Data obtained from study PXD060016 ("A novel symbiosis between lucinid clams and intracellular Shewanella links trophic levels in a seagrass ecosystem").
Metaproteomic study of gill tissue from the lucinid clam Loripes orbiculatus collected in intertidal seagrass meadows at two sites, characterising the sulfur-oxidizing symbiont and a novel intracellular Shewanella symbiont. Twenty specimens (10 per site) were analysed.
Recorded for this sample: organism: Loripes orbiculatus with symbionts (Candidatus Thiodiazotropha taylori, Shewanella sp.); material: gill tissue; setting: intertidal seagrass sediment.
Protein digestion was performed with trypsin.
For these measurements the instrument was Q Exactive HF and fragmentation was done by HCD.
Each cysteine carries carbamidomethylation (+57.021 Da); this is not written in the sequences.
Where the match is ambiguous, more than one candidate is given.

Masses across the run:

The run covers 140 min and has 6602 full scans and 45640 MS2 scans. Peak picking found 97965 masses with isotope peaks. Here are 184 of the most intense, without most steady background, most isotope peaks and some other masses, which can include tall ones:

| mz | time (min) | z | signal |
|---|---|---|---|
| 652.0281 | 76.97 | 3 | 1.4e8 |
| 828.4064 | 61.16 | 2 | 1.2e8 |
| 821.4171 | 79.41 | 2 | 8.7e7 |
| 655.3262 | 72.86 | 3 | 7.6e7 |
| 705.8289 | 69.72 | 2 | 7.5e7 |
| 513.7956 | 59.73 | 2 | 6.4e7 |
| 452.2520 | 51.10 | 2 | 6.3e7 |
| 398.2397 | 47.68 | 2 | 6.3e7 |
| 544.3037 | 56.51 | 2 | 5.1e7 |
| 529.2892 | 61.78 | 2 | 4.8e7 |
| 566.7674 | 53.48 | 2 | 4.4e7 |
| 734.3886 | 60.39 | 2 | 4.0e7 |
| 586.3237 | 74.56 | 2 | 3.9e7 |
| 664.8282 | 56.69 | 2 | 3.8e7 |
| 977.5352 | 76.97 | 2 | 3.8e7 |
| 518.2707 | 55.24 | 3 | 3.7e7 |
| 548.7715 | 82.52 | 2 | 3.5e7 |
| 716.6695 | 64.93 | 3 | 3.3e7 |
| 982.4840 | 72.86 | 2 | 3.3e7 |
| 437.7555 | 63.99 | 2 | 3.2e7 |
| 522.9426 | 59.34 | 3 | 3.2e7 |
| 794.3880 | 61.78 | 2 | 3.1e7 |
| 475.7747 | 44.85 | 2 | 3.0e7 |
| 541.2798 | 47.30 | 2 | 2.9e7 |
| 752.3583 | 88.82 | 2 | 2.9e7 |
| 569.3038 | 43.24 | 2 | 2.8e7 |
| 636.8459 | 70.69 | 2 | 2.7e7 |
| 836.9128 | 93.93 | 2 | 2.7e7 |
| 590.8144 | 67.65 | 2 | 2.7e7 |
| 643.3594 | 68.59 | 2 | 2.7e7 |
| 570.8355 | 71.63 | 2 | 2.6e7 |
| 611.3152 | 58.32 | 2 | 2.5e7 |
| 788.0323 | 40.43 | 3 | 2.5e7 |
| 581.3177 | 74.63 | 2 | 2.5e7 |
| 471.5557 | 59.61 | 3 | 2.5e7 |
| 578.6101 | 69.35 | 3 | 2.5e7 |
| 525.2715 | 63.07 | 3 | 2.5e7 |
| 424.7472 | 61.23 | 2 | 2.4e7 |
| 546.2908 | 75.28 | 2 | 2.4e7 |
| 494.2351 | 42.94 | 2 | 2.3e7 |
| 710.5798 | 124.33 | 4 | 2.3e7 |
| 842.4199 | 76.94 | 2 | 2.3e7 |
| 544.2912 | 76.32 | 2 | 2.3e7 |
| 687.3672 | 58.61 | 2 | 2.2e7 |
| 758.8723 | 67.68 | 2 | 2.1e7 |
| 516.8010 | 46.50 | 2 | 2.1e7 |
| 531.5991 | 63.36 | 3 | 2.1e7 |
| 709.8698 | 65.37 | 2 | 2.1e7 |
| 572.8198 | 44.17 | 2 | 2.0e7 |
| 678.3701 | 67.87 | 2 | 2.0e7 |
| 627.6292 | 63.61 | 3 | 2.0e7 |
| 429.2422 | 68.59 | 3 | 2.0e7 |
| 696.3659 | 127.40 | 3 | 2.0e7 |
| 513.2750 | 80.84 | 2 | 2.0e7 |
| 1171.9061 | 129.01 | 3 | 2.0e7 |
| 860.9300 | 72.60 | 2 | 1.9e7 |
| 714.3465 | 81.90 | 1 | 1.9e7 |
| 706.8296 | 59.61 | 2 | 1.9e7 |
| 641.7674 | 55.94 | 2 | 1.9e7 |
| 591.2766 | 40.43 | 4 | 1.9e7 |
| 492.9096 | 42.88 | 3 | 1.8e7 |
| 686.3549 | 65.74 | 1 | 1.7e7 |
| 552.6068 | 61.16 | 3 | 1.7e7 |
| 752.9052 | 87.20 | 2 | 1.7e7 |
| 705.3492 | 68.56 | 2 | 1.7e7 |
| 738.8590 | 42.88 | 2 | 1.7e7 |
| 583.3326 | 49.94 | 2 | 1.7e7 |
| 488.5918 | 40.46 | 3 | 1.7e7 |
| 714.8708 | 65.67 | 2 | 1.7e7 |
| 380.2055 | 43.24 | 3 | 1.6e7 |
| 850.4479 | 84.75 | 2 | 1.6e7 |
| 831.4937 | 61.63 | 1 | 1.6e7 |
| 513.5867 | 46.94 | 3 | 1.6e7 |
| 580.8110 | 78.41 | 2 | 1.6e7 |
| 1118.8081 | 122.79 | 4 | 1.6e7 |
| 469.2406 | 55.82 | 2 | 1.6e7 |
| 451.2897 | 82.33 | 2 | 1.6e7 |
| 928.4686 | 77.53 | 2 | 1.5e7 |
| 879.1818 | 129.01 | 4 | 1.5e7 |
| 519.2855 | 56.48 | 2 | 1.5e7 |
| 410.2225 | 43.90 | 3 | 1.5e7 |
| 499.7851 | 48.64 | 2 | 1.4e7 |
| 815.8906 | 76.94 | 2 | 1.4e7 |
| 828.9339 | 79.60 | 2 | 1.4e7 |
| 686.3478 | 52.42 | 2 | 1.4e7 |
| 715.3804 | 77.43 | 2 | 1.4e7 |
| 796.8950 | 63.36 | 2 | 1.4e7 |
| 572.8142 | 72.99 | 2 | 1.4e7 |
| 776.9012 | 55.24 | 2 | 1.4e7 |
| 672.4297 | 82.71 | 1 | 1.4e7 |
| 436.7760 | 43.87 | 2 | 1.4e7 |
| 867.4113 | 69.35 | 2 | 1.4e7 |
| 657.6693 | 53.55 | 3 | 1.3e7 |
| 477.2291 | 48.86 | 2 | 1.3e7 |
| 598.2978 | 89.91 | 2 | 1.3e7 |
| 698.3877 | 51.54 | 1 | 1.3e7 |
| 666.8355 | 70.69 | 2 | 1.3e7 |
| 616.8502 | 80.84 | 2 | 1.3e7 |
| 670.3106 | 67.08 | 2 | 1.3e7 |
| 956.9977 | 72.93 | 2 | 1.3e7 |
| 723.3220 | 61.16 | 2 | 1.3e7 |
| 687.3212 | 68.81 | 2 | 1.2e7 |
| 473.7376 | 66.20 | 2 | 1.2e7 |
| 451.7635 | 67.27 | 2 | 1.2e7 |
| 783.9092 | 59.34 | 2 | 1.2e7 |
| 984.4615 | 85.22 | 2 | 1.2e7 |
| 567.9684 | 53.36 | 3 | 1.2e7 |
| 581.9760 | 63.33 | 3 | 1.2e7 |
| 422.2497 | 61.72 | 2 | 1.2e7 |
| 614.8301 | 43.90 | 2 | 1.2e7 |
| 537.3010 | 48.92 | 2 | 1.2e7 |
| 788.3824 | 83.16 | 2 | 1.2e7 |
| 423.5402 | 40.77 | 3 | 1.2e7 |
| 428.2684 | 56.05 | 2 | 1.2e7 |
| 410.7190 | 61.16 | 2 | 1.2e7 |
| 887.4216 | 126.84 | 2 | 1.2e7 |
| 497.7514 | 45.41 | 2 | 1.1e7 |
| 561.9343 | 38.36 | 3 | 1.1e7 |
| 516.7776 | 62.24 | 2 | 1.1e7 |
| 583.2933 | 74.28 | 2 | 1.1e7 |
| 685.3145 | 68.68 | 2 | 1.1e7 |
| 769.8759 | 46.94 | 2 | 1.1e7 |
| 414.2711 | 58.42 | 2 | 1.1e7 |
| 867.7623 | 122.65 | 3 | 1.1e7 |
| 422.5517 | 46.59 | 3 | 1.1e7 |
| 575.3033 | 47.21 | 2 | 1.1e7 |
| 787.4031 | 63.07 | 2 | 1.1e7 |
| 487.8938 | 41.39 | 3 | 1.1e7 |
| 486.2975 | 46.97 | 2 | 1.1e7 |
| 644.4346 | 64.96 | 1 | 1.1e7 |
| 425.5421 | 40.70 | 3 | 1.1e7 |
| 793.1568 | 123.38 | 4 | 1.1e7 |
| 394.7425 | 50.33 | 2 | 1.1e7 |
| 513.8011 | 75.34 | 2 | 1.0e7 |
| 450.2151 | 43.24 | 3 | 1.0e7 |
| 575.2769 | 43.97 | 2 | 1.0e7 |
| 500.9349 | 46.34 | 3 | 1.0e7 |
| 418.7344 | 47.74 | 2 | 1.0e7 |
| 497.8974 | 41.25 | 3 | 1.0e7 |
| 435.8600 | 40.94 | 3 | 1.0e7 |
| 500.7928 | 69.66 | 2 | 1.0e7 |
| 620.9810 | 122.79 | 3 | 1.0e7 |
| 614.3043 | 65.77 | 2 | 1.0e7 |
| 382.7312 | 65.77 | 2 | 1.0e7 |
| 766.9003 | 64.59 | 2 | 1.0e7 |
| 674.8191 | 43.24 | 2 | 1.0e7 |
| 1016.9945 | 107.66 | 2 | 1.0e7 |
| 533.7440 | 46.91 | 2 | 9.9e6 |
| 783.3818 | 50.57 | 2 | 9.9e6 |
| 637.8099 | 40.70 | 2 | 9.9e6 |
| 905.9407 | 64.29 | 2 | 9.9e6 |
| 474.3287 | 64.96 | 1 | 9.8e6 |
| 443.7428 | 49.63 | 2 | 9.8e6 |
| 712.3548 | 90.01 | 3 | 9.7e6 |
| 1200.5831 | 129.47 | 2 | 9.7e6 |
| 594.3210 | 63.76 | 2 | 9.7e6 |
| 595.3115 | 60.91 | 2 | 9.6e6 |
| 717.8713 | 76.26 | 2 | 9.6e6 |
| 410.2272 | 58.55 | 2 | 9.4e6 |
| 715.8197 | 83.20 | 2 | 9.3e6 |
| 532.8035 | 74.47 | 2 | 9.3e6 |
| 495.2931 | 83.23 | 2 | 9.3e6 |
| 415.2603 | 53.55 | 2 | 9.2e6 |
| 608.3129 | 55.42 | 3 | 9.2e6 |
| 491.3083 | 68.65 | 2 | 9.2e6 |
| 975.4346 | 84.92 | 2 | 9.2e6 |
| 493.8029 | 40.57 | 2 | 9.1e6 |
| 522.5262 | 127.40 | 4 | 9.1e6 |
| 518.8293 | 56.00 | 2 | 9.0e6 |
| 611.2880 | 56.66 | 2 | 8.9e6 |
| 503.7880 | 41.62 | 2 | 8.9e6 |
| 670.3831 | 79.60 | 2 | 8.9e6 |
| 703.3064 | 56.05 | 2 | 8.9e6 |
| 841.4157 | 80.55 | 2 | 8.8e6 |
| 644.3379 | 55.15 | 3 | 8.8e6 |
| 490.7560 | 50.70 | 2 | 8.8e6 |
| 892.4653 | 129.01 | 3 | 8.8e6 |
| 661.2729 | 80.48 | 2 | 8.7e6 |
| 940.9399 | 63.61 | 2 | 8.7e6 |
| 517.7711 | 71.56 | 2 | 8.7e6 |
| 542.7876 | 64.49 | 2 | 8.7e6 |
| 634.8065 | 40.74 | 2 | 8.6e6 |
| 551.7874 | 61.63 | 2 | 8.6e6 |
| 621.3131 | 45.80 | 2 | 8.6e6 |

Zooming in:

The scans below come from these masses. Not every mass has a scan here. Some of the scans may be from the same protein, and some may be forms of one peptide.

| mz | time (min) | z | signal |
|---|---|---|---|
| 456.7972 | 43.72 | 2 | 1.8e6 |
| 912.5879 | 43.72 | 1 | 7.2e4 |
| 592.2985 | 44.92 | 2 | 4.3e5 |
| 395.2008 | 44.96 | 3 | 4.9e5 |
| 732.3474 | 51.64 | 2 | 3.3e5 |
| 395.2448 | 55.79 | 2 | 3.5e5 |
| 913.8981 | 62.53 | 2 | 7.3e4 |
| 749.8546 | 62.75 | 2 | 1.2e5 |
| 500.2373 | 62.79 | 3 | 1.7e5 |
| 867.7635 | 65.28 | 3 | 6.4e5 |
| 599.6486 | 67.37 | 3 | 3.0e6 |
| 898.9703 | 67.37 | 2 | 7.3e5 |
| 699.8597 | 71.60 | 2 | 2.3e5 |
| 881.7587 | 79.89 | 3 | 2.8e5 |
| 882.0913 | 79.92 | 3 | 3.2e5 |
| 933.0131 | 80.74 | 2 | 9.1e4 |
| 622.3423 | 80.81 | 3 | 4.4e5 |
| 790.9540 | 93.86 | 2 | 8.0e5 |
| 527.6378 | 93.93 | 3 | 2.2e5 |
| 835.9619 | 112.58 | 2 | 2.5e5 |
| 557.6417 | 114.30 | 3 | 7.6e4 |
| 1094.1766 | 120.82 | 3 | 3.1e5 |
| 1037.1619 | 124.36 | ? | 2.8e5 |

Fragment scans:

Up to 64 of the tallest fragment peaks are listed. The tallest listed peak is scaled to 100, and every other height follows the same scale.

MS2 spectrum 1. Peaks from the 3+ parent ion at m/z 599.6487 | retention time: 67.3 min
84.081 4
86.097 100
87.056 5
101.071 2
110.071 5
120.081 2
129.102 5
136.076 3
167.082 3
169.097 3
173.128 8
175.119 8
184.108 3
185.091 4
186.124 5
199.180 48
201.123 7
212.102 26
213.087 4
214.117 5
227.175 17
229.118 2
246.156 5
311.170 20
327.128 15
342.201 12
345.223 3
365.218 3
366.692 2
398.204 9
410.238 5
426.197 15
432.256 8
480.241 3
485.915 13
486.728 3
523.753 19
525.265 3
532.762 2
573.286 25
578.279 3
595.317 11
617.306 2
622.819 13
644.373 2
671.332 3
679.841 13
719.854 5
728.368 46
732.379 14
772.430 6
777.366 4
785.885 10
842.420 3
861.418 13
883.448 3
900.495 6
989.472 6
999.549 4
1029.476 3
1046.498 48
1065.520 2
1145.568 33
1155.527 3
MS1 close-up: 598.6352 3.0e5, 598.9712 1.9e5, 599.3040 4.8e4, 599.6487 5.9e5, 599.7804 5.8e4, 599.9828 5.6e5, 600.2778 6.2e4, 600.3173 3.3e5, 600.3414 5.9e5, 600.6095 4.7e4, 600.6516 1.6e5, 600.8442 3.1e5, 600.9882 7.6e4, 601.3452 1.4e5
Assignment: ILDPNVVGQEHYSVAR
Estimated probability: 0.99
Runners-up: none in contention
From: ATP synthase subunit beta (atpD, A0A9E4T4J2, Candidatus Thiodiazotropha)
Fragment annotation: {"L/I immonium": 86.097, "N immonium": 87.056, "Q immonium": 101.071, "H immonium": 110.071, "Y immonium": 136.076, "y1": 175.119, "int. PN-CO": 184.108, "int. DP-CO": 185.091, "int. NV-CO": 186.124, "a2": 199.180, "int. LD-CO": 201.123, "int. PN": 212.102, "int. DP": 213.087, "int. NV": 214.117, "b2": 227.175, "int. LD": 229.118, "y2": 246.156, "int. PNV": 311.170, "int. DPN": 327.128, "b3": 342.201, "y3": 345.223, "y6^2": 366.692, "int. PNVV": 410.238, "int. DPNV": 426.197, "y4": 432.256, "y13^3": 485.915, "y8-NH3^2": 486.728, "y9^2": 523.753, "y10^2": 573.286, "y5": 595.317, "y11^2": 622.819, "y12-NH3^2": 671.332, "y12^2": 679.841, "y13-NH3^2": 719.854, "y13^2": 728.368, "y6": 732.379, "y14-NH3^2": 777.366, "y14^2": 785.885, "y15^2": 842.420, "y7": 861.418, "y8": 989.472, "y9-NH3": 1029.476, "y9": 1046.498, "y10": 1145.568}

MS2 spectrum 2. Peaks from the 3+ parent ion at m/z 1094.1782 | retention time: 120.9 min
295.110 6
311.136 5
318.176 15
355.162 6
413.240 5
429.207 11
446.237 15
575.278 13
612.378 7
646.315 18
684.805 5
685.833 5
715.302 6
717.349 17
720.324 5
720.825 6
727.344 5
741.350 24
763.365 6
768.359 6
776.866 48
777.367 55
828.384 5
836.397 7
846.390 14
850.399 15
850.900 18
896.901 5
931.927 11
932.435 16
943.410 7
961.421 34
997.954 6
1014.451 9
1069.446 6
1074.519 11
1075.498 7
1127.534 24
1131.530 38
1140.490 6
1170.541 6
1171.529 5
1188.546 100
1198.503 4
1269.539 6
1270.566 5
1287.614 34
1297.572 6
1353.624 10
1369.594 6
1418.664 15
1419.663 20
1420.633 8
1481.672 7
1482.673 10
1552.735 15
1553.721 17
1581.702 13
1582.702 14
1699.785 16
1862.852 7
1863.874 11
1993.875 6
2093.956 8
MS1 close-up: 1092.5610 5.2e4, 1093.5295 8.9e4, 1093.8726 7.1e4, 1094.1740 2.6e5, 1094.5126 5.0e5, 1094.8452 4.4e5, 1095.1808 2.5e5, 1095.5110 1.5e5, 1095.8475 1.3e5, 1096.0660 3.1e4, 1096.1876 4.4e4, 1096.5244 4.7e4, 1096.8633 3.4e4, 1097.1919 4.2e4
Assignment: AIVEGEYDHLPEQAFYMVGGIDEAAEQGGKG
Estimated probability: 0.99
Runners-up: none in contention
From: ATP synthase subunit beta (atpD, A0A9E4T4J2, Candidatus Thiodiazotropha)
Fragment annotation: {"int. YM": 295.110, "int. FY": 311.136, "y4": 318.176, "int. PEQ": 355.162, "b4": 413.240, "y5-NH3": 429.207, "y5": 446.237, "y6": 575.278, "y7": 646.315, "y8": 717.349, "b13^2": 741.350, "b14-NH3^2": 768.359, "b14^2": 776.866, "b14^2 13C": 777.367, "y9-H2O": 828.384, "y9": 846.390, "b15^2": 850.399, "b15^2 13C": 850.900, "b16^2": 931.927, "b16^2 13C": 932.435, "y10-H2O": 943.410, "y10": 961.421, "b9": 1014.451, "y11": 1074.519, "b19^2": 1075.498, "b10": 1127.534, "y12": 1131.530, "y13-H2O": 1170.541, "y13-NH3": 1171.529, "y13": 1188.546, "y14": 1287.614, "b12": 1353.624, "y15": 1418.664, "y15 13C": 1419.663, "b13": 1481.672, "b13 13C": 1482.673, "b14": 1552.735, "y16": 1581.702, "y16 13C": 1582.702, "b15": 1699.785, "b16": 1862.852, "b17": 1993.875}

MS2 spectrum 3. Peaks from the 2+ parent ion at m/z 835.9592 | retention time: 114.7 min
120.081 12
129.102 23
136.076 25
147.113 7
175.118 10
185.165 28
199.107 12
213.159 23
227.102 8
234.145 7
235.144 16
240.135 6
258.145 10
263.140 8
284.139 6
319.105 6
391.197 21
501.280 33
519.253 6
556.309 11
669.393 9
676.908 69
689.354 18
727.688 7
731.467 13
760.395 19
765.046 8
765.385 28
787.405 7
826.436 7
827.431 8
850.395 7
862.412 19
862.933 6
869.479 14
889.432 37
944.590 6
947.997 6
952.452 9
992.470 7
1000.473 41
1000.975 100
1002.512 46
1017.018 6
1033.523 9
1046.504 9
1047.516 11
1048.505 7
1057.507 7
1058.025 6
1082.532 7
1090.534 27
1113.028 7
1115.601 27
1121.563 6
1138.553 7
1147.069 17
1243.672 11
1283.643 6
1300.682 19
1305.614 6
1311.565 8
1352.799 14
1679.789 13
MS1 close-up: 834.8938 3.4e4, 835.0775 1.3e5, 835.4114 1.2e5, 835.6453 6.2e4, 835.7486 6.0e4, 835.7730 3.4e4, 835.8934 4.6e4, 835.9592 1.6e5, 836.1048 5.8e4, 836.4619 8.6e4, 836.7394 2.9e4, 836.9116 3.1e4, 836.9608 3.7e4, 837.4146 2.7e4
Assignment: ISGLGQLIEAGIQSER
Estimated probability: 0.99
Runners-up: none in contention
From: Sulfurtransferase complex subunit TusD (tusD, A0A9E4P451, Candidatus Thiodiazotropha)
Fragment annotation: {"y1": 175.118, "b3-H2O": 240.135, "b3": 258.145, "y3": 391.197, "y4": 519.253, "b6": 556.309, "b7": 669.393, "y6": 689.354, "y7": 760.395, "y8": 889.432, "y9": 1002.512, "y10": 1115.601, "y11": 1243.672, "y12-NH3": 1283.643, "y12": 1300.682}

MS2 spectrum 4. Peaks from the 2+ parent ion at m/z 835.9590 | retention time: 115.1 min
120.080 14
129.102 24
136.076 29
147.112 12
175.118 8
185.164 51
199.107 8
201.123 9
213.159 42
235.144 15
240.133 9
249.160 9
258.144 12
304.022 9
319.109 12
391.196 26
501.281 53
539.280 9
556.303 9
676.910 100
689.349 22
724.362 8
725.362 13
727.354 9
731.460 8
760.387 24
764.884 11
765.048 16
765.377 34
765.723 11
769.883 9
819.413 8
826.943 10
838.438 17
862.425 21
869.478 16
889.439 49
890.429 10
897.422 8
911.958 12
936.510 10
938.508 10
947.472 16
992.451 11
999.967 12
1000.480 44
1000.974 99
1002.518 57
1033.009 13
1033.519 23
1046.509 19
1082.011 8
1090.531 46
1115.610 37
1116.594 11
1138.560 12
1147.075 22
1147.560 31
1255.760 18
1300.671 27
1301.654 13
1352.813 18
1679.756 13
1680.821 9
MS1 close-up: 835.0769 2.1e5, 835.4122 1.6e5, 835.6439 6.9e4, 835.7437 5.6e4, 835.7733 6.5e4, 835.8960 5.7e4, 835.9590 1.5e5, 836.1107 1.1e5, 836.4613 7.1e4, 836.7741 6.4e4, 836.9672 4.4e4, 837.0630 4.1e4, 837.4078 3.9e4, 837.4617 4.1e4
The same precursor as scan 3 and at about the same time. Shared peaks include that scan's y1, y3, y6, y7, y8, y9, y10 and y12.
Assignment: ISGLGQLIEAGIQSER
Estimated probability: 0.99
Runners-up: none in contention
From: Sulfurtransferase complex subunit TusD (tusD, A0A9E4P451, Candidatus Thiodiazotropha)
Fragment annotation: {"y1": 175.118, "b2": 201.123, "b3-H2O": 240.133, "b3": 258.144, "y3": 391.196, "b6-NH3": 539.280, "b6": 556.303, "y6": 689.349, "y7": 760.387, "p-H2O^2": 826.943, "y8": 889.439, "y9": 1002.518, "y10": 1115.610, "y12": 1300.671}

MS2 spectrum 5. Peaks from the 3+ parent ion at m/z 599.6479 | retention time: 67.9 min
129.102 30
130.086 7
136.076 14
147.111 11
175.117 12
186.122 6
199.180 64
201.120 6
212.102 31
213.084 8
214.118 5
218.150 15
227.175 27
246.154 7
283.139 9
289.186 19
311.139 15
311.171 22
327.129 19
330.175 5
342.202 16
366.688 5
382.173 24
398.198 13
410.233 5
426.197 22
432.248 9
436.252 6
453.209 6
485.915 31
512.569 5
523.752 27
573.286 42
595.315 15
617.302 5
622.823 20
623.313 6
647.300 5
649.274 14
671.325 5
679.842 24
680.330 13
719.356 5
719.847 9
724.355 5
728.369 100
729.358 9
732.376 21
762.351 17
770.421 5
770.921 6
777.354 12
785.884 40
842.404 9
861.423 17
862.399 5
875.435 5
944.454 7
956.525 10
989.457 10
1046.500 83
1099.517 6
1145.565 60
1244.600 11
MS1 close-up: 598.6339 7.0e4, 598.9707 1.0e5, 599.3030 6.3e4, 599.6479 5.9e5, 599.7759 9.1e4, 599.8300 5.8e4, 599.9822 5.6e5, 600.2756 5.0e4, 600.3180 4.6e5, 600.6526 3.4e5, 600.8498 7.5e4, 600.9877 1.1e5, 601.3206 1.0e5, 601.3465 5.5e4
Same precursor as scan 1. The peaks in common include that scan's y9^2, y10, y10^2, y11^2, y12^2, y13^2, y13^3 and y14^2.
Assignment: ILDPNVVGQEHYSVAR
Estimated probability: 0.99
Runners-up: none in contention
From: ATP synthase subunit beta (atpD, A0A9E4T4J2, Candidatus Thiodiazotropha)
Fragment annotation: {"Y immonium": 136.076, "y1": 175.117, "int. NV-CO": 186.122, "a2": 199.180, "int. PN": 212.102, "int. DP": 213.084, "int. NV": 214.118, "b2": 227.175, "y2": 246.154, "int. PNV": 311.171, "int. DPN": 327.129, "b3": 342.202, "y6^2": 366.688, "int. DPNV": 426.197, "y13^3": 485.915, "y9^2": 523.752, "y10^2": 573.286, "y5": 595.315, "y11^2": 622.823, "y12-NH3^2": 671.325, "y12^2": 679.842, "y13-H2O^2": 719.356, "y13-NH3^2": 719.847, "y13^2": 728.369, "y6": 732.376, "y14^2": 785.884, "y7": 861.423, "y9": 1046.500, "y10": 1145.565}

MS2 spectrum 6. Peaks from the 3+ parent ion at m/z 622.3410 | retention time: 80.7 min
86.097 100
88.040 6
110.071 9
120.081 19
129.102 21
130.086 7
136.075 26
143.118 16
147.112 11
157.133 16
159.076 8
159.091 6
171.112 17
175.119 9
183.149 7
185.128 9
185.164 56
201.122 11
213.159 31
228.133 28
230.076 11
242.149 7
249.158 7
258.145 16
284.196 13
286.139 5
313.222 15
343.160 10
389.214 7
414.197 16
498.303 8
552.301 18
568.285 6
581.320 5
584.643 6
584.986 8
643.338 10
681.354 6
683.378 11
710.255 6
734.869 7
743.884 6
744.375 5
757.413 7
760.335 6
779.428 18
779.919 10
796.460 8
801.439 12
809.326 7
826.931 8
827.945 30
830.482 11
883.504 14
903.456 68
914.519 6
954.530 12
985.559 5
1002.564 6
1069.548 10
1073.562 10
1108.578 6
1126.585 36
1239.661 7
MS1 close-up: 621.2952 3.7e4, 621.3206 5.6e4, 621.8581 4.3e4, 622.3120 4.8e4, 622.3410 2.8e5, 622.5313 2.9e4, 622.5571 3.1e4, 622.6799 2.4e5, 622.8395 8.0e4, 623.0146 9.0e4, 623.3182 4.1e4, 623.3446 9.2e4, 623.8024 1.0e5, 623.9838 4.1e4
Assignment: IVAINDLGDASINAHLTK
Estimated probability: 0.99
Runners-up: none in contention
From: Glyceraldehyde-3-phosphate dehydrogenase (gap_1, A0A380BRX2, Shewanella algae)
Fragment annotation: {"L/I immonium": 86.097, "D immonium": 88.040, "H immonium": 110.071, "y1-H2O": 129.102, "y1-NH3": 130.086, "int. VA-CO": 143.118, "y1": 147.112, "int. AI-CO": 157.133, "int. AS": 159.076, "int. VA": 171.112, "int. AI": 185.128, "a2": 185.164, "int. SI": 201.122, "b2": 213.159, "int. IN": 228.133, "int. ND": 230.076, "b3": 284.196, "int. DLG": 286.139, "int. IND": 343.160, "int. AIND": 414.197, "y4": 498.303, "y17^3": 584.643, "y6": 683.378, "y14^2": 734.869, "b15-H2O^2": 743.884, "b15-NH3^2": 744.375, "b8-NH3": 779.428, "b8": 796.460, "y16^2": 826.931, "y8": 883.504, "y9": 954.530, "b11": 1069.548, "y11-H2O": 1108.578, "y11": 1126.585, "y12": 1239.661}

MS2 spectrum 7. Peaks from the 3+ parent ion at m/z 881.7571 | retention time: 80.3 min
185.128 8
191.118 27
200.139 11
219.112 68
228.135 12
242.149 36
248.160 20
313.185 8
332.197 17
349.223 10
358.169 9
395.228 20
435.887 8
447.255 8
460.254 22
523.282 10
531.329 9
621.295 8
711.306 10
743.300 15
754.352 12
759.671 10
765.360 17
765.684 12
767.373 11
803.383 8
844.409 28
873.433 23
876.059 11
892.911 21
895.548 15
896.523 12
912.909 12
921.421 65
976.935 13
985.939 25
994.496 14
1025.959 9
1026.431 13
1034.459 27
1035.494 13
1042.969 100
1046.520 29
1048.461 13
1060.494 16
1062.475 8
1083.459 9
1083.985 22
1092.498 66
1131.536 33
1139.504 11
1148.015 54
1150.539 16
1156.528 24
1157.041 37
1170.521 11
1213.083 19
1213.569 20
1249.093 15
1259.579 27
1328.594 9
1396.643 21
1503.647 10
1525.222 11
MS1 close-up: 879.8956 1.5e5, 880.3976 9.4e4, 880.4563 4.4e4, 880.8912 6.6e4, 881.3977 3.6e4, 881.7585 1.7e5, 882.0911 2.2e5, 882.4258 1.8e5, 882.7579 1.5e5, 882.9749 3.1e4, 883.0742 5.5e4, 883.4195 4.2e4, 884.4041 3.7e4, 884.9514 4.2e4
Assignment: FAIQVNEGPYQHQATDSAYQFTK
Estimated probability: 0.99
Runners-up: none in contention
From: Sulfurtransferase complex subunit TusD (tusD, A0A9E4P451, Candidatus Thiodiazotropha)
Fragment annotation: {"int. AI": 185.128, "a2": 191.118, "int. QV-CO": 200.139, "b2": 219.112, "int. QV": 228.135, "int. IQ": 242.149, "y2": 248.160, "int. AIQ": 313.185, "b3": 332.197, "y3": 395.228, "b4": 460.254, "y4": 523.282, "y11-H2O^2": 621.295, "y13-NH3^2": 754.352, "y7": 844.409, "y15^2": 892.911, "y16-NH3^2": 912.909, "y16^2": 921.421, "y17-H2O^2": 976.935, "y17^2": 985.939, "y18-NH3^2": 1034.459, "y18^2": 1042.969, "y9": 1060.494, "y19-NH3^2": 1083.985, "y19^2": 1092.498, "y10": 1131.536, "y20-NH3^2": 1148.015, "y20^2": 1156.528, "y21^2": 1213.083, "y11": 1259.579, "y12": 1396.643}

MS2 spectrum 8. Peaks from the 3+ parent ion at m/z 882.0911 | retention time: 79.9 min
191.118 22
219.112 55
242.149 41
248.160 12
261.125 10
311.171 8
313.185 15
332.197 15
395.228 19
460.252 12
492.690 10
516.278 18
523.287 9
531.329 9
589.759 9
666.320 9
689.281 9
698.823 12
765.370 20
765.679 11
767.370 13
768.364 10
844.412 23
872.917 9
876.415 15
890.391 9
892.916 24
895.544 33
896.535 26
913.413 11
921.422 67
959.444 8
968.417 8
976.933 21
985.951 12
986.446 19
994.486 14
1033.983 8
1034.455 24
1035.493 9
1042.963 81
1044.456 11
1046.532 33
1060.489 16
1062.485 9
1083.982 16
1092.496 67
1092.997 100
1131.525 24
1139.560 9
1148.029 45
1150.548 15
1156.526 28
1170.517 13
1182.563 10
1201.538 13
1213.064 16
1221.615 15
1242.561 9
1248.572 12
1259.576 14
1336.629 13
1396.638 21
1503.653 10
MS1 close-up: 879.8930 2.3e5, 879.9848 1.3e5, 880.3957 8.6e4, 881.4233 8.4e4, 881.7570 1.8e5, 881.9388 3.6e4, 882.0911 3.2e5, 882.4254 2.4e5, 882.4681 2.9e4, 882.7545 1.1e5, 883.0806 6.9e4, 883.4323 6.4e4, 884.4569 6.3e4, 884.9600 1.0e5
Assignment: FAIQVNEGPYQHQATDSAYQFTK via the M+1 peak
Estimated probability: 0.99
Runners-up: none in contention
From: Sulfurtransferase complex subunit TusD (tusD, A0A9E4P451, Candidatus Thiodiazotropha)
Fragment annotation: {"a2": 191.118, "b2": 219.112, "int. IQ": 242.149, "y2": 248.160, "int. AIQ": 313.185, "b3": 332.197, "y3": 395.228, "b4": 460.252, "y4": 523.287, "y12^2": 698.823, "y7": 844.412, "y15^2": 892.916, "y16^2": 921.422, "y8": 959.444, "y17-H2O^2": 976.933, "y17^2": 985.951, "y17^2 13C": 986.446, "y18-NH3^2": 1034.455, "y18^2": 1042.963, "y9": 1060.489, "y19-NH3^2": 1083.982, "y19^2": 1092.496, "y19^2 13C": 1092.997, "y10": 1131.525, "y20-NH3^2": 1148.029, "y20^2": 1156.526, "y21^2": 1213.064, "y11-NH3": 1242.561, "y22^2": 1248.572, "y11": 1259.576, "y12": 1396.638}

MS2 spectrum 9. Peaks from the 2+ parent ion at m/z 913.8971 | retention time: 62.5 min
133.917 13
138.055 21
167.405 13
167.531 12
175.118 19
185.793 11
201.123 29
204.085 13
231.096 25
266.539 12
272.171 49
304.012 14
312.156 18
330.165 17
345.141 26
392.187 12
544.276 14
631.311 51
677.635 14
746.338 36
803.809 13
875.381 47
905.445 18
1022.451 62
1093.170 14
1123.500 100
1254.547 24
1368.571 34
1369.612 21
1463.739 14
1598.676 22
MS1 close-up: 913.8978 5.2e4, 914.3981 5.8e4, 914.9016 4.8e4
Assignment: EVTENMTFEDSGSGAPR
Estimated probability: 0.99
Runners-up: none in contention
Fragment annotation: {"y1": 175.118, "a2": 201.123, "int. TE": 231.096, "y2": 272.171, "b3-H2O": 312.156, "b3": 330.165, "int. TEN": 345.141, "y6": 544.276, "y7": 631.311, "y8": 746.338, "y9": 875.381, "y10": 1022.451, "y11": 1123.500, "y12": 1254.547, "y13": 1368.571, "y15": 1598.676}

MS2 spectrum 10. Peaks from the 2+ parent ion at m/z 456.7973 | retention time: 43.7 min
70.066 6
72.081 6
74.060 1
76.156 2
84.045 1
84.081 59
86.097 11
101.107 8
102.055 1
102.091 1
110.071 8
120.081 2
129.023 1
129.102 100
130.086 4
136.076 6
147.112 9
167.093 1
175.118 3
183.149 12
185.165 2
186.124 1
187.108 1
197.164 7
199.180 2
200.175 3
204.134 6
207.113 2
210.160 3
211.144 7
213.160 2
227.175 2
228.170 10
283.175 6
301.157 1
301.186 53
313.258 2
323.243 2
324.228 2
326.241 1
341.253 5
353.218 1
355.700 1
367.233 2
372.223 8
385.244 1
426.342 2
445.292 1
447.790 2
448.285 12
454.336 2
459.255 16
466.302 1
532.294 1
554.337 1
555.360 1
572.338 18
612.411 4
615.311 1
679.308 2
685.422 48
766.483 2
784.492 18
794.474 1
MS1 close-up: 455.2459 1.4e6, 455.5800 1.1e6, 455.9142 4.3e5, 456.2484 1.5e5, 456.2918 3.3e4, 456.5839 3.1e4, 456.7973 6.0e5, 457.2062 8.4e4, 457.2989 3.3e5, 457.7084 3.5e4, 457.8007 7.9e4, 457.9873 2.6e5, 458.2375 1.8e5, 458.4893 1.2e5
Assignment: KVIISAPGK
Estimated probability: 0.99
Runners-up: none in contention
From: Glyceraldehyde-3-phosphate dehydrogenase (gap_1, A0A380BRX2, Shewanella algae)
Fragment annotation: {"P immonium": 70.066, "V immonium": 72.081, "K-NH3 immonium": 84.081, "L/I immonium": 86.097, "a1": 101.107, "y1-H2O": 129.102, "y1-NH3": 130.086, "y1": 147.112, "int. VI-CO": 185.165, "y2-H2O": 186.124, "y2-NH3": 187.108, "int. II-CO": 199.180, "a2": 200.175, "y2": 204.134, "b2-H2O": 210.160, "b2-NH3": 211.144, "int. VI": 213.160, "int. II": 227.175, "b2": 228.170, "y3-H2O": 283.175, "y3": 301.186, "a3": 313.258, "b3-H2O": 323.243, "b3-NH3": 324.228, "int. VII": 326.241, "b3": 341.253, "y4": 372.223, "int. IISA": 385.244, "a4": 426.342, "p-H2O^2": 447.790, "p-NH3^2": 448.285, "b4": 454.336, "y5": 459.255, "y6": 572.338, "b6": 612.411, "y7": 685.422, "b8": 766.483, "y8": 784.492}

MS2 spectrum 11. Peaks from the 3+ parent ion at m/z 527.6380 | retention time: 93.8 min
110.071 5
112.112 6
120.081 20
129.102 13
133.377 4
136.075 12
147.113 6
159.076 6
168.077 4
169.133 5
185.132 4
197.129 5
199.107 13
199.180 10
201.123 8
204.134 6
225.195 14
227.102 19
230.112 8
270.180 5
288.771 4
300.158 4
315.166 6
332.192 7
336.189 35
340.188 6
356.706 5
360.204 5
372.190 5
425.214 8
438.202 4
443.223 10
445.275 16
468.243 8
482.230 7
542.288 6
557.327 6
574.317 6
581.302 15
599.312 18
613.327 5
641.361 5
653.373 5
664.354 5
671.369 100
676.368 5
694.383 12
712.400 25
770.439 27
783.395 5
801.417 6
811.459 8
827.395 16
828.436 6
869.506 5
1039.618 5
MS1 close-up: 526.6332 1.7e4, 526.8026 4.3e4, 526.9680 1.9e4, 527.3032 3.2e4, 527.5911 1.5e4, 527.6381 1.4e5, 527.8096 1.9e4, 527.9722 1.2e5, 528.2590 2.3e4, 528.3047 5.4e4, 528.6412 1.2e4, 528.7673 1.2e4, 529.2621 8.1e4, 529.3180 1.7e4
Assignment: TGAAAAVGLVVPELQGK
Estimated probability: 0.99
Runners-up: none in contention
From: Glyceraldehyde-3-phosphate dehydrogenase (gap_1, A0A380BRX2, Shewanella algae)
Fragment annotation: {"y1-H2O": 129.102, "y1": 147.113, "b2": 159.076, "int. VP-CO": 169.133, "int. VP": 197.129, "int. PE-CO": 199.107, "y2": 204.134, "int. PE": 227.102, "b3": 230.112, "int. VGL": 270.180, "y3-NH3": 315.166, "y3": 332.192, "y6^2": 336.189, "int. PEL": 340.188, "b5": 372.190, "b6-H2O": 425.214, "b6": 443.223, "y4": 445.275, "int. PELQ": 468.243, "b7": 542.288, "y5": 574.317, "b8-H2O": 581.302, "b8": 599.312, "y6": 671.369, "b9-H2O": 694.383, "b9": 712.400, "y7": 770.439, "b10": 811.459, "y8": 869.506, "y10": 1039.618}

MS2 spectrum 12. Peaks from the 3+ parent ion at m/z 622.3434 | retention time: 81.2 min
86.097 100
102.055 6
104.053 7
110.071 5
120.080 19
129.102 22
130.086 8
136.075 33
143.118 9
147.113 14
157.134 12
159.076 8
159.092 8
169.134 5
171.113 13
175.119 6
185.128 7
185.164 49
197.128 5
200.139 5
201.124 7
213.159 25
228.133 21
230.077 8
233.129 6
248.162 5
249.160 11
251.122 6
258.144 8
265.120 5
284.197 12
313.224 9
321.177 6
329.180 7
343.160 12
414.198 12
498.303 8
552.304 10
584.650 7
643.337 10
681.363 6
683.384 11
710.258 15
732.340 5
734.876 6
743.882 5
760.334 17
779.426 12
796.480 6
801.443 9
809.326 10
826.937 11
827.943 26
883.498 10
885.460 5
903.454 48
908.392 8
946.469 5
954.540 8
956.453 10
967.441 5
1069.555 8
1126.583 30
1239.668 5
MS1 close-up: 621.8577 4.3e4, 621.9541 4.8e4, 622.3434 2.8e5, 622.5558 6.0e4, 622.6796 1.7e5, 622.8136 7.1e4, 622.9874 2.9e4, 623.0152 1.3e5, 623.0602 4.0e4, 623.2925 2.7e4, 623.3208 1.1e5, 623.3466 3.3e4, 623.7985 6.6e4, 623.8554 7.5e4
Same precursor as scan 6 and at about the same time. The peaks in common include scan 6's y6, y8, y9, y11, y12, y14^2, y16^2 and y17^3.
Assignment: IVAINDLGDASINAHLTK
Estimated probability: 0.99
Runners-up: none in contention
From: Glyceraldehyde-3-phosphate dehydrogenase (gap_1, A0A380BRX2, Shewanella algae)
Fragment annotation: {"L/I immonium": 86.097, "H immonium": 110.071, "y1-H2O": 129.102, "y1-NH3": 130.086, "int. VA-CO": 143.118, "y1": 147.113, "int. AI-CO": 157.134, "int. AS": 159.076, "int. VA": 171.113, "int. AI": 185.128, "a2": 185.164, "int. IN-CO": 200.139, "int. SI": 201.124, "b2": 213.159, "int. IN": 228.133, "int. ND": 230.077, "y2": 248.162, "b3": 284.197, "int. IND": 343.160, "int. AIND": 414.198, "y4": 498.303, "y17^3": 584.650, "y6": 683.384, "y14^2": 734.876, "b15-H2O^2": 743.882, "b8-NH3": 779.426, "y7": 796.480, "y16^2": 826.937, "y8": 883.498, "y9": 954.540, "b11": 1069.555, "y11": 1126.583, "y12": 1239.668}

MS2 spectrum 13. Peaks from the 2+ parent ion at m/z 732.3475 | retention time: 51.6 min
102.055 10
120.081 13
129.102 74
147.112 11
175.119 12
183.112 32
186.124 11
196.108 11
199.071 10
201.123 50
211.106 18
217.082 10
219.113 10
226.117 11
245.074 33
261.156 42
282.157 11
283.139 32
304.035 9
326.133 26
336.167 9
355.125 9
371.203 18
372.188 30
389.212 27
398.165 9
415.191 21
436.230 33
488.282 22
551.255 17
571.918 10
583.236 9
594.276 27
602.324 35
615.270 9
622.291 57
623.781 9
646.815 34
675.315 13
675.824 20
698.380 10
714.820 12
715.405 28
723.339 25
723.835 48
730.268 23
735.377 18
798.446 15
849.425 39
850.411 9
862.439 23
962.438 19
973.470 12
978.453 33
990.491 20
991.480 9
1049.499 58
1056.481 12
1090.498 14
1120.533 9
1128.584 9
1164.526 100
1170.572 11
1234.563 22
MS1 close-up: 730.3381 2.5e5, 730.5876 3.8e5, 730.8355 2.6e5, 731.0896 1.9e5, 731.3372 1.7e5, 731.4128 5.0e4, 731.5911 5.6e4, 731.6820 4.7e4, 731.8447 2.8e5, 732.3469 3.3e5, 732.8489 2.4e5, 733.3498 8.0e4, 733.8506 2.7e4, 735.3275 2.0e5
Assignment: NGKDAENIADNFR
Estimated probability: 0.99
Runners-up: none in contention
From: Sulfurtransferase complex subunit TusD (tusD, A0A9E4P451, Candidatus Thiodiazotropha)
Fragment annotation: {"E immonium": 102.055, "F immonium": 120.081, "y1": 175.119, "int. GK": 186.124, "b3-H2O": 282.157, "b3-NH3": 283.139, "int. GKDA": 372.188, "b4-NH3": 398.165, "b4": 415.191, "y3": 436.230, "y4": 551.255, "b6": 615.270, "y5": 622.291, "y11^2": 646.815, "y12^2": 675.315, "p-H2O^2": 723.339, "p-NH3^2": 723.835, "y6": 735.377, "y7": 849.425, "y8": 978.453, "y9": 1049.499, "y10": 1164.526}
Further peaks fit a co-eluting peptide: EVDEQM(+15.99)LNVQNK/2 at m/z 731.85, with y1 147.112, y2 261.156, y3 389.212, y4 488.282, y5 602.324, y6 715.405, y7 862.439, y10 1234.563

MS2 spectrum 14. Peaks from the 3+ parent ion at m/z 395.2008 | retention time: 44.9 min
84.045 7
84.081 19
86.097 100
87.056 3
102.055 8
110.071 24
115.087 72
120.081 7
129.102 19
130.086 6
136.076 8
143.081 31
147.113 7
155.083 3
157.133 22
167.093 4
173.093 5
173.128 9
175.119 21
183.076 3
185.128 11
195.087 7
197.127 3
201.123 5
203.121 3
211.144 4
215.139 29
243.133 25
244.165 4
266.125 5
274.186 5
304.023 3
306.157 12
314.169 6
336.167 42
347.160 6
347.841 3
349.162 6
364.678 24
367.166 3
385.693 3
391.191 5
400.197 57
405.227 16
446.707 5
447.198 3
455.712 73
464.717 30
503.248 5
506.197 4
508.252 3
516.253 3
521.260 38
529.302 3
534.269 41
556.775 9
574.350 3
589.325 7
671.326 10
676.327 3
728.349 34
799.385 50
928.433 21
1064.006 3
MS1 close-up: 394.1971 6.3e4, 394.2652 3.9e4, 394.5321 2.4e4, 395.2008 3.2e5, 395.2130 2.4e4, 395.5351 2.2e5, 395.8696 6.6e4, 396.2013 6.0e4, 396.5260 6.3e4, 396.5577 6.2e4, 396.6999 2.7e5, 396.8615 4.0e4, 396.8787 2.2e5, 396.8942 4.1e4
Assignment: AALEAGHEVMR
Estimated probability: 0.99
Runners-up: none in contention
From: Sulfurtransferase complex subunit TusD (tusD, A0A9E4P451, Candidatus Thiodiazotropha)
Fragment annotation: {"E-H2O immonium": 84.045, "L/I immonium": 86.097, "E immonium": 102.055, "H immonium": 110.071, "a2": 115.087, "b2": 143.081, "int. AL-CO": 157.133, "int. GH-CO": 167.093, "y1": 175.119, "int. AL": 185.128, "int. GH": 195.087, "int. LE-CO": 215.139, "int. LE": 243.133, "int. AGH": 266.125, "y2": 306.157, "int. ALE": 314.169, "y5^2": 336.167, "y9^3": 347.841, "y6^2": 364.678, "y7-H2O^2": 391.191, "y7^2": 400.197, "y3": 405.227, "y8-H2O^2": 455.712, "y8^2": 464.717, "y4-H2O": 516.253, "y9^2": 521.260, "y4": 534.269, "y10^2": 556.775, "y5": 671.326, "y6": 728.349, "y7": 799.385, "y8": 928.433}

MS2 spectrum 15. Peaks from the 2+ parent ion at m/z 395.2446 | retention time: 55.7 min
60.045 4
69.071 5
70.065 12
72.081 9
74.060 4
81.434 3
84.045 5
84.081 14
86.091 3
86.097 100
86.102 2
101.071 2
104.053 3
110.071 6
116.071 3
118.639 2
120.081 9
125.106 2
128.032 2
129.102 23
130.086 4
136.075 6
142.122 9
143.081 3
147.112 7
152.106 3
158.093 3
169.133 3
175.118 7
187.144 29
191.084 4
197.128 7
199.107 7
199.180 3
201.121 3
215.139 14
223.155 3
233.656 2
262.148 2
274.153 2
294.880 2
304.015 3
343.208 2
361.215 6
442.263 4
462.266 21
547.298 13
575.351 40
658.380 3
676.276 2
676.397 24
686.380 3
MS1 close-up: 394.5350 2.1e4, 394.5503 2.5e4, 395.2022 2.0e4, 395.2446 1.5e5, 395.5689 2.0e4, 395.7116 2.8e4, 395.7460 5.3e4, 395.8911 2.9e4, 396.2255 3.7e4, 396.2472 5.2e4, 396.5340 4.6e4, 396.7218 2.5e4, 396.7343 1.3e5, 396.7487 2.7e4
Assignment: ITLTVSR
Estimated probability: 0.95
Runners-up: none in contention
From: Integrase arm-type DNA-binding domain-containing protein (QM089_11105, A0AAE4PYW2, Shewanella xiamenensis)
Fragment annotation: {"S immonium": 60.045, "V immonium": 72.081, "T immonium": 74.060, "L/I immonium": 86.097, "y1-NH3": 158.093, "y1": 175.118, "a2": 187.144, "b2-H2O": 197.128, "int. TV": 201.121, "b2": 215.139, "y2": 262.148, "y3-H2O": 343.208, "y3": 361.215, "y4": 462.266, "y5": 575.351, "y6-H2O": 658.380, "y6": 676.397}

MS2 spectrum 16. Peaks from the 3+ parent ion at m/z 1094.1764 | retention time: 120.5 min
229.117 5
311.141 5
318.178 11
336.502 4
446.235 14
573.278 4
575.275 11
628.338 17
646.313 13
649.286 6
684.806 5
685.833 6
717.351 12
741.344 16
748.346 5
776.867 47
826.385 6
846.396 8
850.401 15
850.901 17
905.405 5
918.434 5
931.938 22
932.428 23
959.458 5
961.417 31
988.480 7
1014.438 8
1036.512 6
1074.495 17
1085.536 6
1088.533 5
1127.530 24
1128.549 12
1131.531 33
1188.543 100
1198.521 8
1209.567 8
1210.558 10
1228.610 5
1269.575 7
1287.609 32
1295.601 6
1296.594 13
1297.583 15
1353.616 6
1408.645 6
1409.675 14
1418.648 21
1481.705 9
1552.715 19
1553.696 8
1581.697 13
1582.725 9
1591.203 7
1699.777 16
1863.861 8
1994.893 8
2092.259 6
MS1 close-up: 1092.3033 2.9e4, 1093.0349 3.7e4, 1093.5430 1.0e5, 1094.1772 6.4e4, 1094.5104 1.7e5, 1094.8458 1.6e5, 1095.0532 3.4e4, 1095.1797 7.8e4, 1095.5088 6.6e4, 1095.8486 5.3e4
The same precursor as scan 2 and at about the same time. Recurring here: that scan's y9, y10, y11, y12, y13, y14, y15 and y16.
Assignment: AIVEGEYDHLPEQAFYMVGGIDEAAEQGGKG
Estimated probability: 0.99
Runners-up: none in contention
From: ATP synthase subunit beta (atpD, A0A9E4T4J2, Candidatus Thiodiazotropha)
Fragment annotation: {"int. VE": 229.117, "y4": 318.178, "y5": 446.235, "y6": 575.275, "y7": 646.313, "y8": 717.351, "b13^2": 741.344, "b14^2": 776.867, "y9": 846.396, "b15^2": 850.401, "b15^2 13C": 850.901, "b16^2": 931.938, "y10": 961.417, "b9": 1014.438, "y11": 1074.495, "b10": 1127.530, "y12": 1131.531, "y13": 1188.543, "b22-NH3^2": 1209.567, "y14": 1287.609, "b12": 1353.616, "y15": 1418.648, "b13": 1481.705, "b14": 1552.715, "y16": 1581.697, "b15": 1699.777}

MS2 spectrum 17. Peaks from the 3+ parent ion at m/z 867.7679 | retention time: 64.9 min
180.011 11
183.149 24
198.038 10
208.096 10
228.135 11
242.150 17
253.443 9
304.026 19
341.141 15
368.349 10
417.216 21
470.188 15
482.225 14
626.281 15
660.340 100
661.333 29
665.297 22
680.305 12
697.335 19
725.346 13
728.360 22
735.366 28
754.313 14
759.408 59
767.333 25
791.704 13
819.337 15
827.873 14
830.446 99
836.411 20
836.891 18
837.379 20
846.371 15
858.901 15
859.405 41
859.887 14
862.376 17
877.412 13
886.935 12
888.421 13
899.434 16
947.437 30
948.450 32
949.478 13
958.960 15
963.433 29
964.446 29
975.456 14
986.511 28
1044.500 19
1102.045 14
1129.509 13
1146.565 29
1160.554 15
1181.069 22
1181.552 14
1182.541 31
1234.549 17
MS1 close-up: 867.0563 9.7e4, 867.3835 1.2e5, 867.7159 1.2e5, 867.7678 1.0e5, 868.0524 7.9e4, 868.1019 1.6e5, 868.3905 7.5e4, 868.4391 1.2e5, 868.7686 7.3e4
Assignment: no confident match

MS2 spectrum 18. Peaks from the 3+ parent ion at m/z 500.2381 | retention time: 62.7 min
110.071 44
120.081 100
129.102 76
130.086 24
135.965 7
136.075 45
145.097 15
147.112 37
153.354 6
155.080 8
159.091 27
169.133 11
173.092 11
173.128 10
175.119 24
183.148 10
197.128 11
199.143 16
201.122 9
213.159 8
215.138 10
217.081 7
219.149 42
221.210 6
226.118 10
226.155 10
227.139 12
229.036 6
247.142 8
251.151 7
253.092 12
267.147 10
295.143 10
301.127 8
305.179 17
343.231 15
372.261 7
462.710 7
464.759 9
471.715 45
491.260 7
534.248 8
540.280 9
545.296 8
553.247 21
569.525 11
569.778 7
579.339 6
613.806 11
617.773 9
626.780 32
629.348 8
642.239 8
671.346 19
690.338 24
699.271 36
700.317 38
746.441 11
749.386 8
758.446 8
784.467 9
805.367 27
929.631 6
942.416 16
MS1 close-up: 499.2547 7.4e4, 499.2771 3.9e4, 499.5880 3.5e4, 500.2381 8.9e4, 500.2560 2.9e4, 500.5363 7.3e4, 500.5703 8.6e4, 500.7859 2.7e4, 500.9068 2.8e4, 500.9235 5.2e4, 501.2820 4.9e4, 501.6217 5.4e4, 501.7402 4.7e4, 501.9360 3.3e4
Assignment: VFFYHDGVNN(+0.98)GTK
Estimated probability: 0.90
Runners-up: VFFYHDGVN(+0.98)NGTK (0.10)
From: Sulfurtransferase complex subunit TusD (tusD, A0A9E4P451, Candidatus Thiodiazotropha)
Fragment annotation (best match): {"H immonium": 110.071, "F immonium": 120.081, "y1-H2O": 129.102, "y1-NH3": 130.086, "Y immonium": 136.075, "y1": 147.112, "a2": 219.149, "b2": 247.142, "int. HD": 253.092, "int. FF-CO": 267.147, "int. FF": 295.143, "int. YH": 301.127, "y3": 305.179, "y9-H2O^2": 462.710, "y9^2": 471.715, "y5": 534.248, "y10^2": 553.247, "y11^2": 626.780, "y7": 690.338, "y12^2": 700.317, "y8": 805.367, "y9": 942.416}

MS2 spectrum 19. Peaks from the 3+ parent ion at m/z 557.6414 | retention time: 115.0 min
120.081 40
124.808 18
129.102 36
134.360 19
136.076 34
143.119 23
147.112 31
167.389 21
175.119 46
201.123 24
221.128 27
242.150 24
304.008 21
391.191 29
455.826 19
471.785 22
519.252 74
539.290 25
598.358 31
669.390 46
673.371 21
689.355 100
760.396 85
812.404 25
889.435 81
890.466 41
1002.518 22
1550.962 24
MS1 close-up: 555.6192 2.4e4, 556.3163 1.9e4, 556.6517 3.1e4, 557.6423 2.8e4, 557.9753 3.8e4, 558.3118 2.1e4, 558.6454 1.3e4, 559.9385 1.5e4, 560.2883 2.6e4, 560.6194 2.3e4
Same neutral mass as scan 4, in a different charge state and at about the same time. The peaks in common include that scan's b2, y1, y3, y6, y7, y8 and y9.
Assignment: ISGLGQLIEAGIQSER
Estimated probability: 0.99
Runners-up: none in contention
From: Sulfurtransferase complex subunit TusD (tusD, A0A9E4P451, Candidatus Thiodiazotropha)
Fragment annotation: {"y1": 175.119, "b2": 201.123, "int. QL": 242.150, "y3": 391.191, "y4": 519.252, "b7": 669.390, "y6": 689.355, "y7": 760.396, "y8": 889.435, "y9": 1002.518}

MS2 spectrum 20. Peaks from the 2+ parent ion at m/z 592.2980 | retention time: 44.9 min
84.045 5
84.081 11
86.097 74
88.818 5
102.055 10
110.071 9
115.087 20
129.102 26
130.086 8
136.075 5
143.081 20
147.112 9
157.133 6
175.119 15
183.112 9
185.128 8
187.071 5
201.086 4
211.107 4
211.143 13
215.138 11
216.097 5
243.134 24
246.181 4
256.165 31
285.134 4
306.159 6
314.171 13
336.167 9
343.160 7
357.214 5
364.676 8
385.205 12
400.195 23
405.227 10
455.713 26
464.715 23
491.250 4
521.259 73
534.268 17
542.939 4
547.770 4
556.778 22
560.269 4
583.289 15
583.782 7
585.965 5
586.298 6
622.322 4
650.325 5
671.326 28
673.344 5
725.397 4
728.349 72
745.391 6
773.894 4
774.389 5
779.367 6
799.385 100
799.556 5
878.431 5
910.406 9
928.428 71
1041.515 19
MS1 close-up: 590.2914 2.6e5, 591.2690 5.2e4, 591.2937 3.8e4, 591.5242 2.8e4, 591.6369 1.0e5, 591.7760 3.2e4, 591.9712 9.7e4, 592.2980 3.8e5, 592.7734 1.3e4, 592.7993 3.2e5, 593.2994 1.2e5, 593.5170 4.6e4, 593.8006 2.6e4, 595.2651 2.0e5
Same neutral mass as scan 14, at another charge and at about the same time. Recurring here: that scan's y6, y6^2, y7, y7^2, y8, y8^2, y9^2 and y10^2.
Assignment: AALEAGHEVMR
Estimated probability: 0.99
Runners-up: none in contention
From: Sulfurtransferase complex subunit TusD (tusD, A0A9E4P451, Candidatus Thiodiazotropha)
Fragment annotation: {"E-H2O immonium": 84.045, "L/I immonium": 86.097, "E immonium": 102.055, "H immonium": 110.071, "a2": 115.087, "b2": 143.081, "int. AL-CO": 157.133, "y1": 175.119, "int. AL": 185.128, "int. EA": 201.086, "int. LE-CO": 215.138, "int. LE": 243.134, "b3": 256.165, "y2": 306.159, "int. ALE": 314.171, "y5^2": 336.167, "a4": 357.214, "y6^2": 364.676, "b4": 385.205, "y7^2": 400.195, "y3": 405.227, "y8-H2O^2": 455.713, "y8^2": 464.715, "y9^2": 521.259, "y4": 534.268, "y10-H2O^2": 547.770, "y10^2": 556.778, "p-H2O^2": 583.289, "p-NH3^2": 583.782, "b7": 650.325, "y5": 671.326, "y6": 728.349, "b8": 779.367, "y7": 799.385, "b9": 878.431, "y8-H2O": 910.406, "y8": 928.428, "y9": 1041.515}

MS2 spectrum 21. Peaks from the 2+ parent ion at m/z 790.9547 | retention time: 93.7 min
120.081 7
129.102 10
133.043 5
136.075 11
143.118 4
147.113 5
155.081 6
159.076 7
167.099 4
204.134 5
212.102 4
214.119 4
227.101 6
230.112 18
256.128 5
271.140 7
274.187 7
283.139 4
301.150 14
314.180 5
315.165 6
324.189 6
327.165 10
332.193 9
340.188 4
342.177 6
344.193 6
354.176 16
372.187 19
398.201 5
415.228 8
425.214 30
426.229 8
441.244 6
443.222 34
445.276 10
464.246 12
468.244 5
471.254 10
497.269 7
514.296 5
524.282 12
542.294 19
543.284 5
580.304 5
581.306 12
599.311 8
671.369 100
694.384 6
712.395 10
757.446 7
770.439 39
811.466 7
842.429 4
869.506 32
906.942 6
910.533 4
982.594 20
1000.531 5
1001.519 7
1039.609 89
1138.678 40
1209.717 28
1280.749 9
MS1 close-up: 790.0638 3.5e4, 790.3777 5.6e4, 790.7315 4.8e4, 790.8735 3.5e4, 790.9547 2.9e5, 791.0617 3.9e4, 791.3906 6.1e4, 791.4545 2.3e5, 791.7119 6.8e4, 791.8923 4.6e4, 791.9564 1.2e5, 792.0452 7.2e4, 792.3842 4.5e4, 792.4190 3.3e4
Same neutral mass as scan 11, at another charge and at about the same time. Recurring here: that scan's y1, y2, y3, y4, y6, y7, y8 and y10.
Assignment: TGAAAAVGLVVPELQGK
Estimated probability: 0.99
Runners-up: none in contention
From: Glyceraldehyde-3-phosphate dehydrogenase (gap_1, A0A380BRX2, Shewanella algae)
Fragment annotation: {"y1-H2O": 129.102, "y1": 147.113, "b2": 159.076, "y2": 204.134, "b3-H2O": 212.102, "int. AAA": 214.119, "int. PE": 227.101, "b3": 230.112, "int. GAAA": 271.140, "b4-H2O": 283.139, "b4": 301.150, "y3-H2O": 314.180, "y3-NH3": 315.165, "y3": 332.193, "int. PEL": 340.188, "a5": 344.193, "b5-H2O": 354.176, "b5": 372.187, "a6": 415.228, "b6-H2O": 425.214, "b6": 443.222, "y4": 445.276, "int. PELQ": 468.244, "a7": 514.296, "b7-H2O": 524.282, "b7": 542.294, "b8-H2O": 581.306, "b8": 599.311, "y6": 671.369, "b9-H2O": 694.384, "b9": 712.395, "y7": 770.439, "b10": 811.466, "y8": 869.506, "b11": 910.533, "y9": 982.594, "y10": 1039.609, "y11": 1138.678, "y12": 1209.717, "y13": 1280.749}

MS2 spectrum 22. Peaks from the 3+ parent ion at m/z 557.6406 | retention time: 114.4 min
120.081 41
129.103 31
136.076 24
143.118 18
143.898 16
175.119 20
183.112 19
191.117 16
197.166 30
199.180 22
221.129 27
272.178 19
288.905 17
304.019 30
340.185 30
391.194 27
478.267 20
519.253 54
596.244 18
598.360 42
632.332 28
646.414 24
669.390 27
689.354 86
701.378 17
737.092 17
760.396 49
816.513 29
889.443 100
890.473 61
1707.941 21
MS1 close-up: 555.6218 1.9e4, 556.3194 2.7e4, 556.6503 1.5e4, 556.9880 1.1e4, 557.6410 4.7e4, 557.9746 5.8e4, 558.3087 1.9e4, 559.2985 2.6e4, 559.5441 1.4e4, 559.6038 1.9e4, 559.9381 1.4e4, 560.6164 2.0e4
The same precursor as scan 19. Recurring here: that scan's b7, y1, y3, y4, y6, y7 and y8.
Assignment: ISGLGQLIEAGIQSER
Estimated probability: 0.99
Runners-up: none in contention
From: Sulfurtransferase complex subunit TusD (tusD, A0A9E4P451, Candidatus Thiodiazotropha)
Fragment annotation: {"y1": 175.119, "b2-H2O": 183.112, "y3": 391.194, "y4": 519.253, "y5": 632.332, "b7": 669.390, "y6": 689.354, "y7": 760.396, "y8": 889.443}

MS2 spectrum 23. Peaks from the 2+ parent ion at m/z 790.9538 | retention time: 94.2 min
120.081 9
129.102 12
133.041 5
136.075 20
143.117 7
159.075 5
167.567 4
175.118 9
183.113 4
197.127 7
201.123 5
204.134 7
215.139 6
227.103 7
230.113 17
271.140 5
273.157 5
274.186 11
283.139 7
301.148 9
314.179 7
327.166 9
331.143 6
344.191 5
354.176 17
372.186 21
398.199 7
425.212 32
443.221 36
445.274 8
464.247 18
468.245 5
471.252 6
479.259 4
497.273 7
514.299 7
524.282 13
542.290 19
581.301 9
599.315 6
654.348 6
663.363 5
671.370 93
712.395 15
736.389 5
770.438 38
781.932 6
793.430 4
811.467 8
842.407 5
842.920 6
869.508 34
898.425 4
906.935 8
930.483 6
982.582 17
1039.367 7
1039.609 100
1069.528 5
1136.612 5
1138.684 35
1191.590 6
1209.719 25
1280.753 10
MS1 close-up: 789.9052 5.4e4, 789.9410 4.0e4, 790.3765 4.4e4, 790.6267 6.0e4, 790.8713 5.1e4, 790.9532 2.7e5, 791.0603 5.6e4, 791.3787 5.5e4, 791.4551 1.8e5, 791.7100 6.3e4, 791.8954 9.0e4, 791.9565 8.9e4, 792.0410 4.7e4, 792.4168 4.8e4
Same neutral mass as scan 11, at another charge and at about the same time. Shared peaks include scan 11's b9, b10, y2, y4, y6, y7, y8 and y10.
Assignment: TGAAAAVGLVVPELQGK
Estimated probability: 0.99
Runners-up: none in contention
From: Glyceraldehyde-3-phosphate dehydrogenase (gap_1, A0A380BRX2, Shewanella algae)
Fragment annotation: {"y1-H2O": 129.102, "b2": 159.075, "int. VP": 197.127, "y2": 204.134, "int. PE": 227.103, "b3": 230.113, "int. GAAA": 271.140, "a4": 273.157, "b4-H2O": 283.139, "b4": 301.148, "y3-H2O": 314.179, "a5": 344.191, "b5-H2O": 354.176, "b5": 372.186, "b6-H2O": 425.212, "b6": 443.221, "y4": 445.274, "int. PELQ": 468.245, "a7": 514.299, "b7-H2O": 524.282, "b7": 542.290, "b8-H2O": 581.301, "b8": 599.315, "y6-NH3": 654.348, "y6": 671.370, "b9": 712.395, "y7": 770.438, "b10": 811.467, "y8": 869.508, "y9": 982.582, "y10": 1039.609, "b13": 1136.612, "y11": 1138.684, "y12": 1209.719, "y13": 1280.753}

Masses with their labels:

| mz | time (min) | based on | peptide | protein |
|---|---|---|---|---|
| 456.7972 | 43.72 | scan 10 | KVIISAPGK | Glyceraldehyde-3-phosphate dehydrogenase (A0A380BRX2) |
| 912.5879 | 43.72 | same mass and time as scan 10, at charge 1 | KVIISAPGK | Glyceraldehyde-3-phosphate dehydrogenase (A0A380BRX2) |
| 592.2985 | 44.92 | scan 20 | AALEAGHEVMR | tusD |
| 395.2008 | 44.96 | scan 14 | AALEAGHEVMR | tusD |
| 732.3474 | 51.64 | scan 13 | NGKDAENIADNFR | tusD |
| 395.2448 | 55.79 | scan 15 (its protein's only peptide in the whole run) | ITLTVSR | Integrase arm-type DNA-binding domain-containing protein (A0AAE4PYW2) (rests on one peptide) |
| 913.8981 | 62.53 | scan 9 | EVTENMTFEDSGSGAPR | - |
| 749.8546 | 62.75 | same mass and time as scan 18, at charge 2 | VFFYHDGVNN(+0.98)GTK (site uncertain) | tusD |
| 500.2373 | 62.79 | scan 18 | VFFYHDGVNN(+0.98)GTK (site uncertain) | tusD |
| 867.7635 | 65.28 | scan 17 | unknown | - |
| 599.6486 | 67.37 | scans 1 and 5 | ILDPNVVGQEHYSVAR | atpD |
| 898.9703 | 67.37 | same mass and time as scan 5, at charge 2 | ILDPNVVGQEHYSVAR | atpD |
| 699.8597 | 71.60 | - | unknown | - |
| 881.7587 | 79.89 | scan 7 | FAIQVNEGPYQHQATDSAYQFTK | tusD |
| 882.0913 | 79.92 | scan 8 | FAIQVNEGPYQHQATDSAYQFTK via the M+1 peak | tusD |
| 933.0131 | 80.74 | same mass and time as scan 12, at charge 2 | IVAINDLGDASINAHLTK | Glyceraldehyde-3-phosphate dehydrogenase (A0A380BRX2) |
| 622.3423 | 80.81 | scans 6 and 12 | IVAINDLGDASINAHLTK | Glyceraldehyde-3-phosphate dehydrogenase (A0A380BRX2) |
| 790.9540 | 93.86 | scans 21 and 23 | TGAAAAVGLVVPELQGK | Glyceraldehyde-3-phosphate dehydrogenase (A0A380BRX2) |
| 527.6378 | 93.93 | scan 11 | TGAAAAVGLVVPELQGK | Glyceraldehyde-3-phosphate dehydrogenase (A0A380BRX2) |
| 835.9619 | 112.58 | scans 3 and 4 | ISGLGQLIEAGIQSER | tusD |
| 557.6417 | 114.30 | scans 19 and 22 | ISGLGQLIEAGIQSER | tusD |
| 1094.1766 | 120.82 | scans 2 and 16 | AIVEGEYDHLPEQAFYMVGGIDEAAEQGGKG | atpD |
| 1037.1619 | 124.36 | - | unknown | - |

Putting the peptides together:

- Scans 1, 2, 5 and 16: 2 peptides of ATP synthase subunit beta (atpD, A0A9E4T4J2, Candidatus Thiodiazotropha). These scans cover residues 342-357 and 428-458 of its 458 residues.
- Scans 3, 4, 7, 8, 13, 14, 18, 19, 20 and 22: 5 peptides of Sulfurtransferase complex subunit TusD (tusD, A0A9E4P451, Candidatus Thiodiazotropha). These scans cover residues 3-49 and 96-124 of its 130 residues.
- Scans 6, 10, 11, 12, 21 and 23: 3 peptides of Glyceraldehyde-3-phosphate dehydrogenase (gap_1, A0A380BRX2, Shewanella algae). These scans cover residues 32-49, 119-127 and 212-228 of its 336 residues.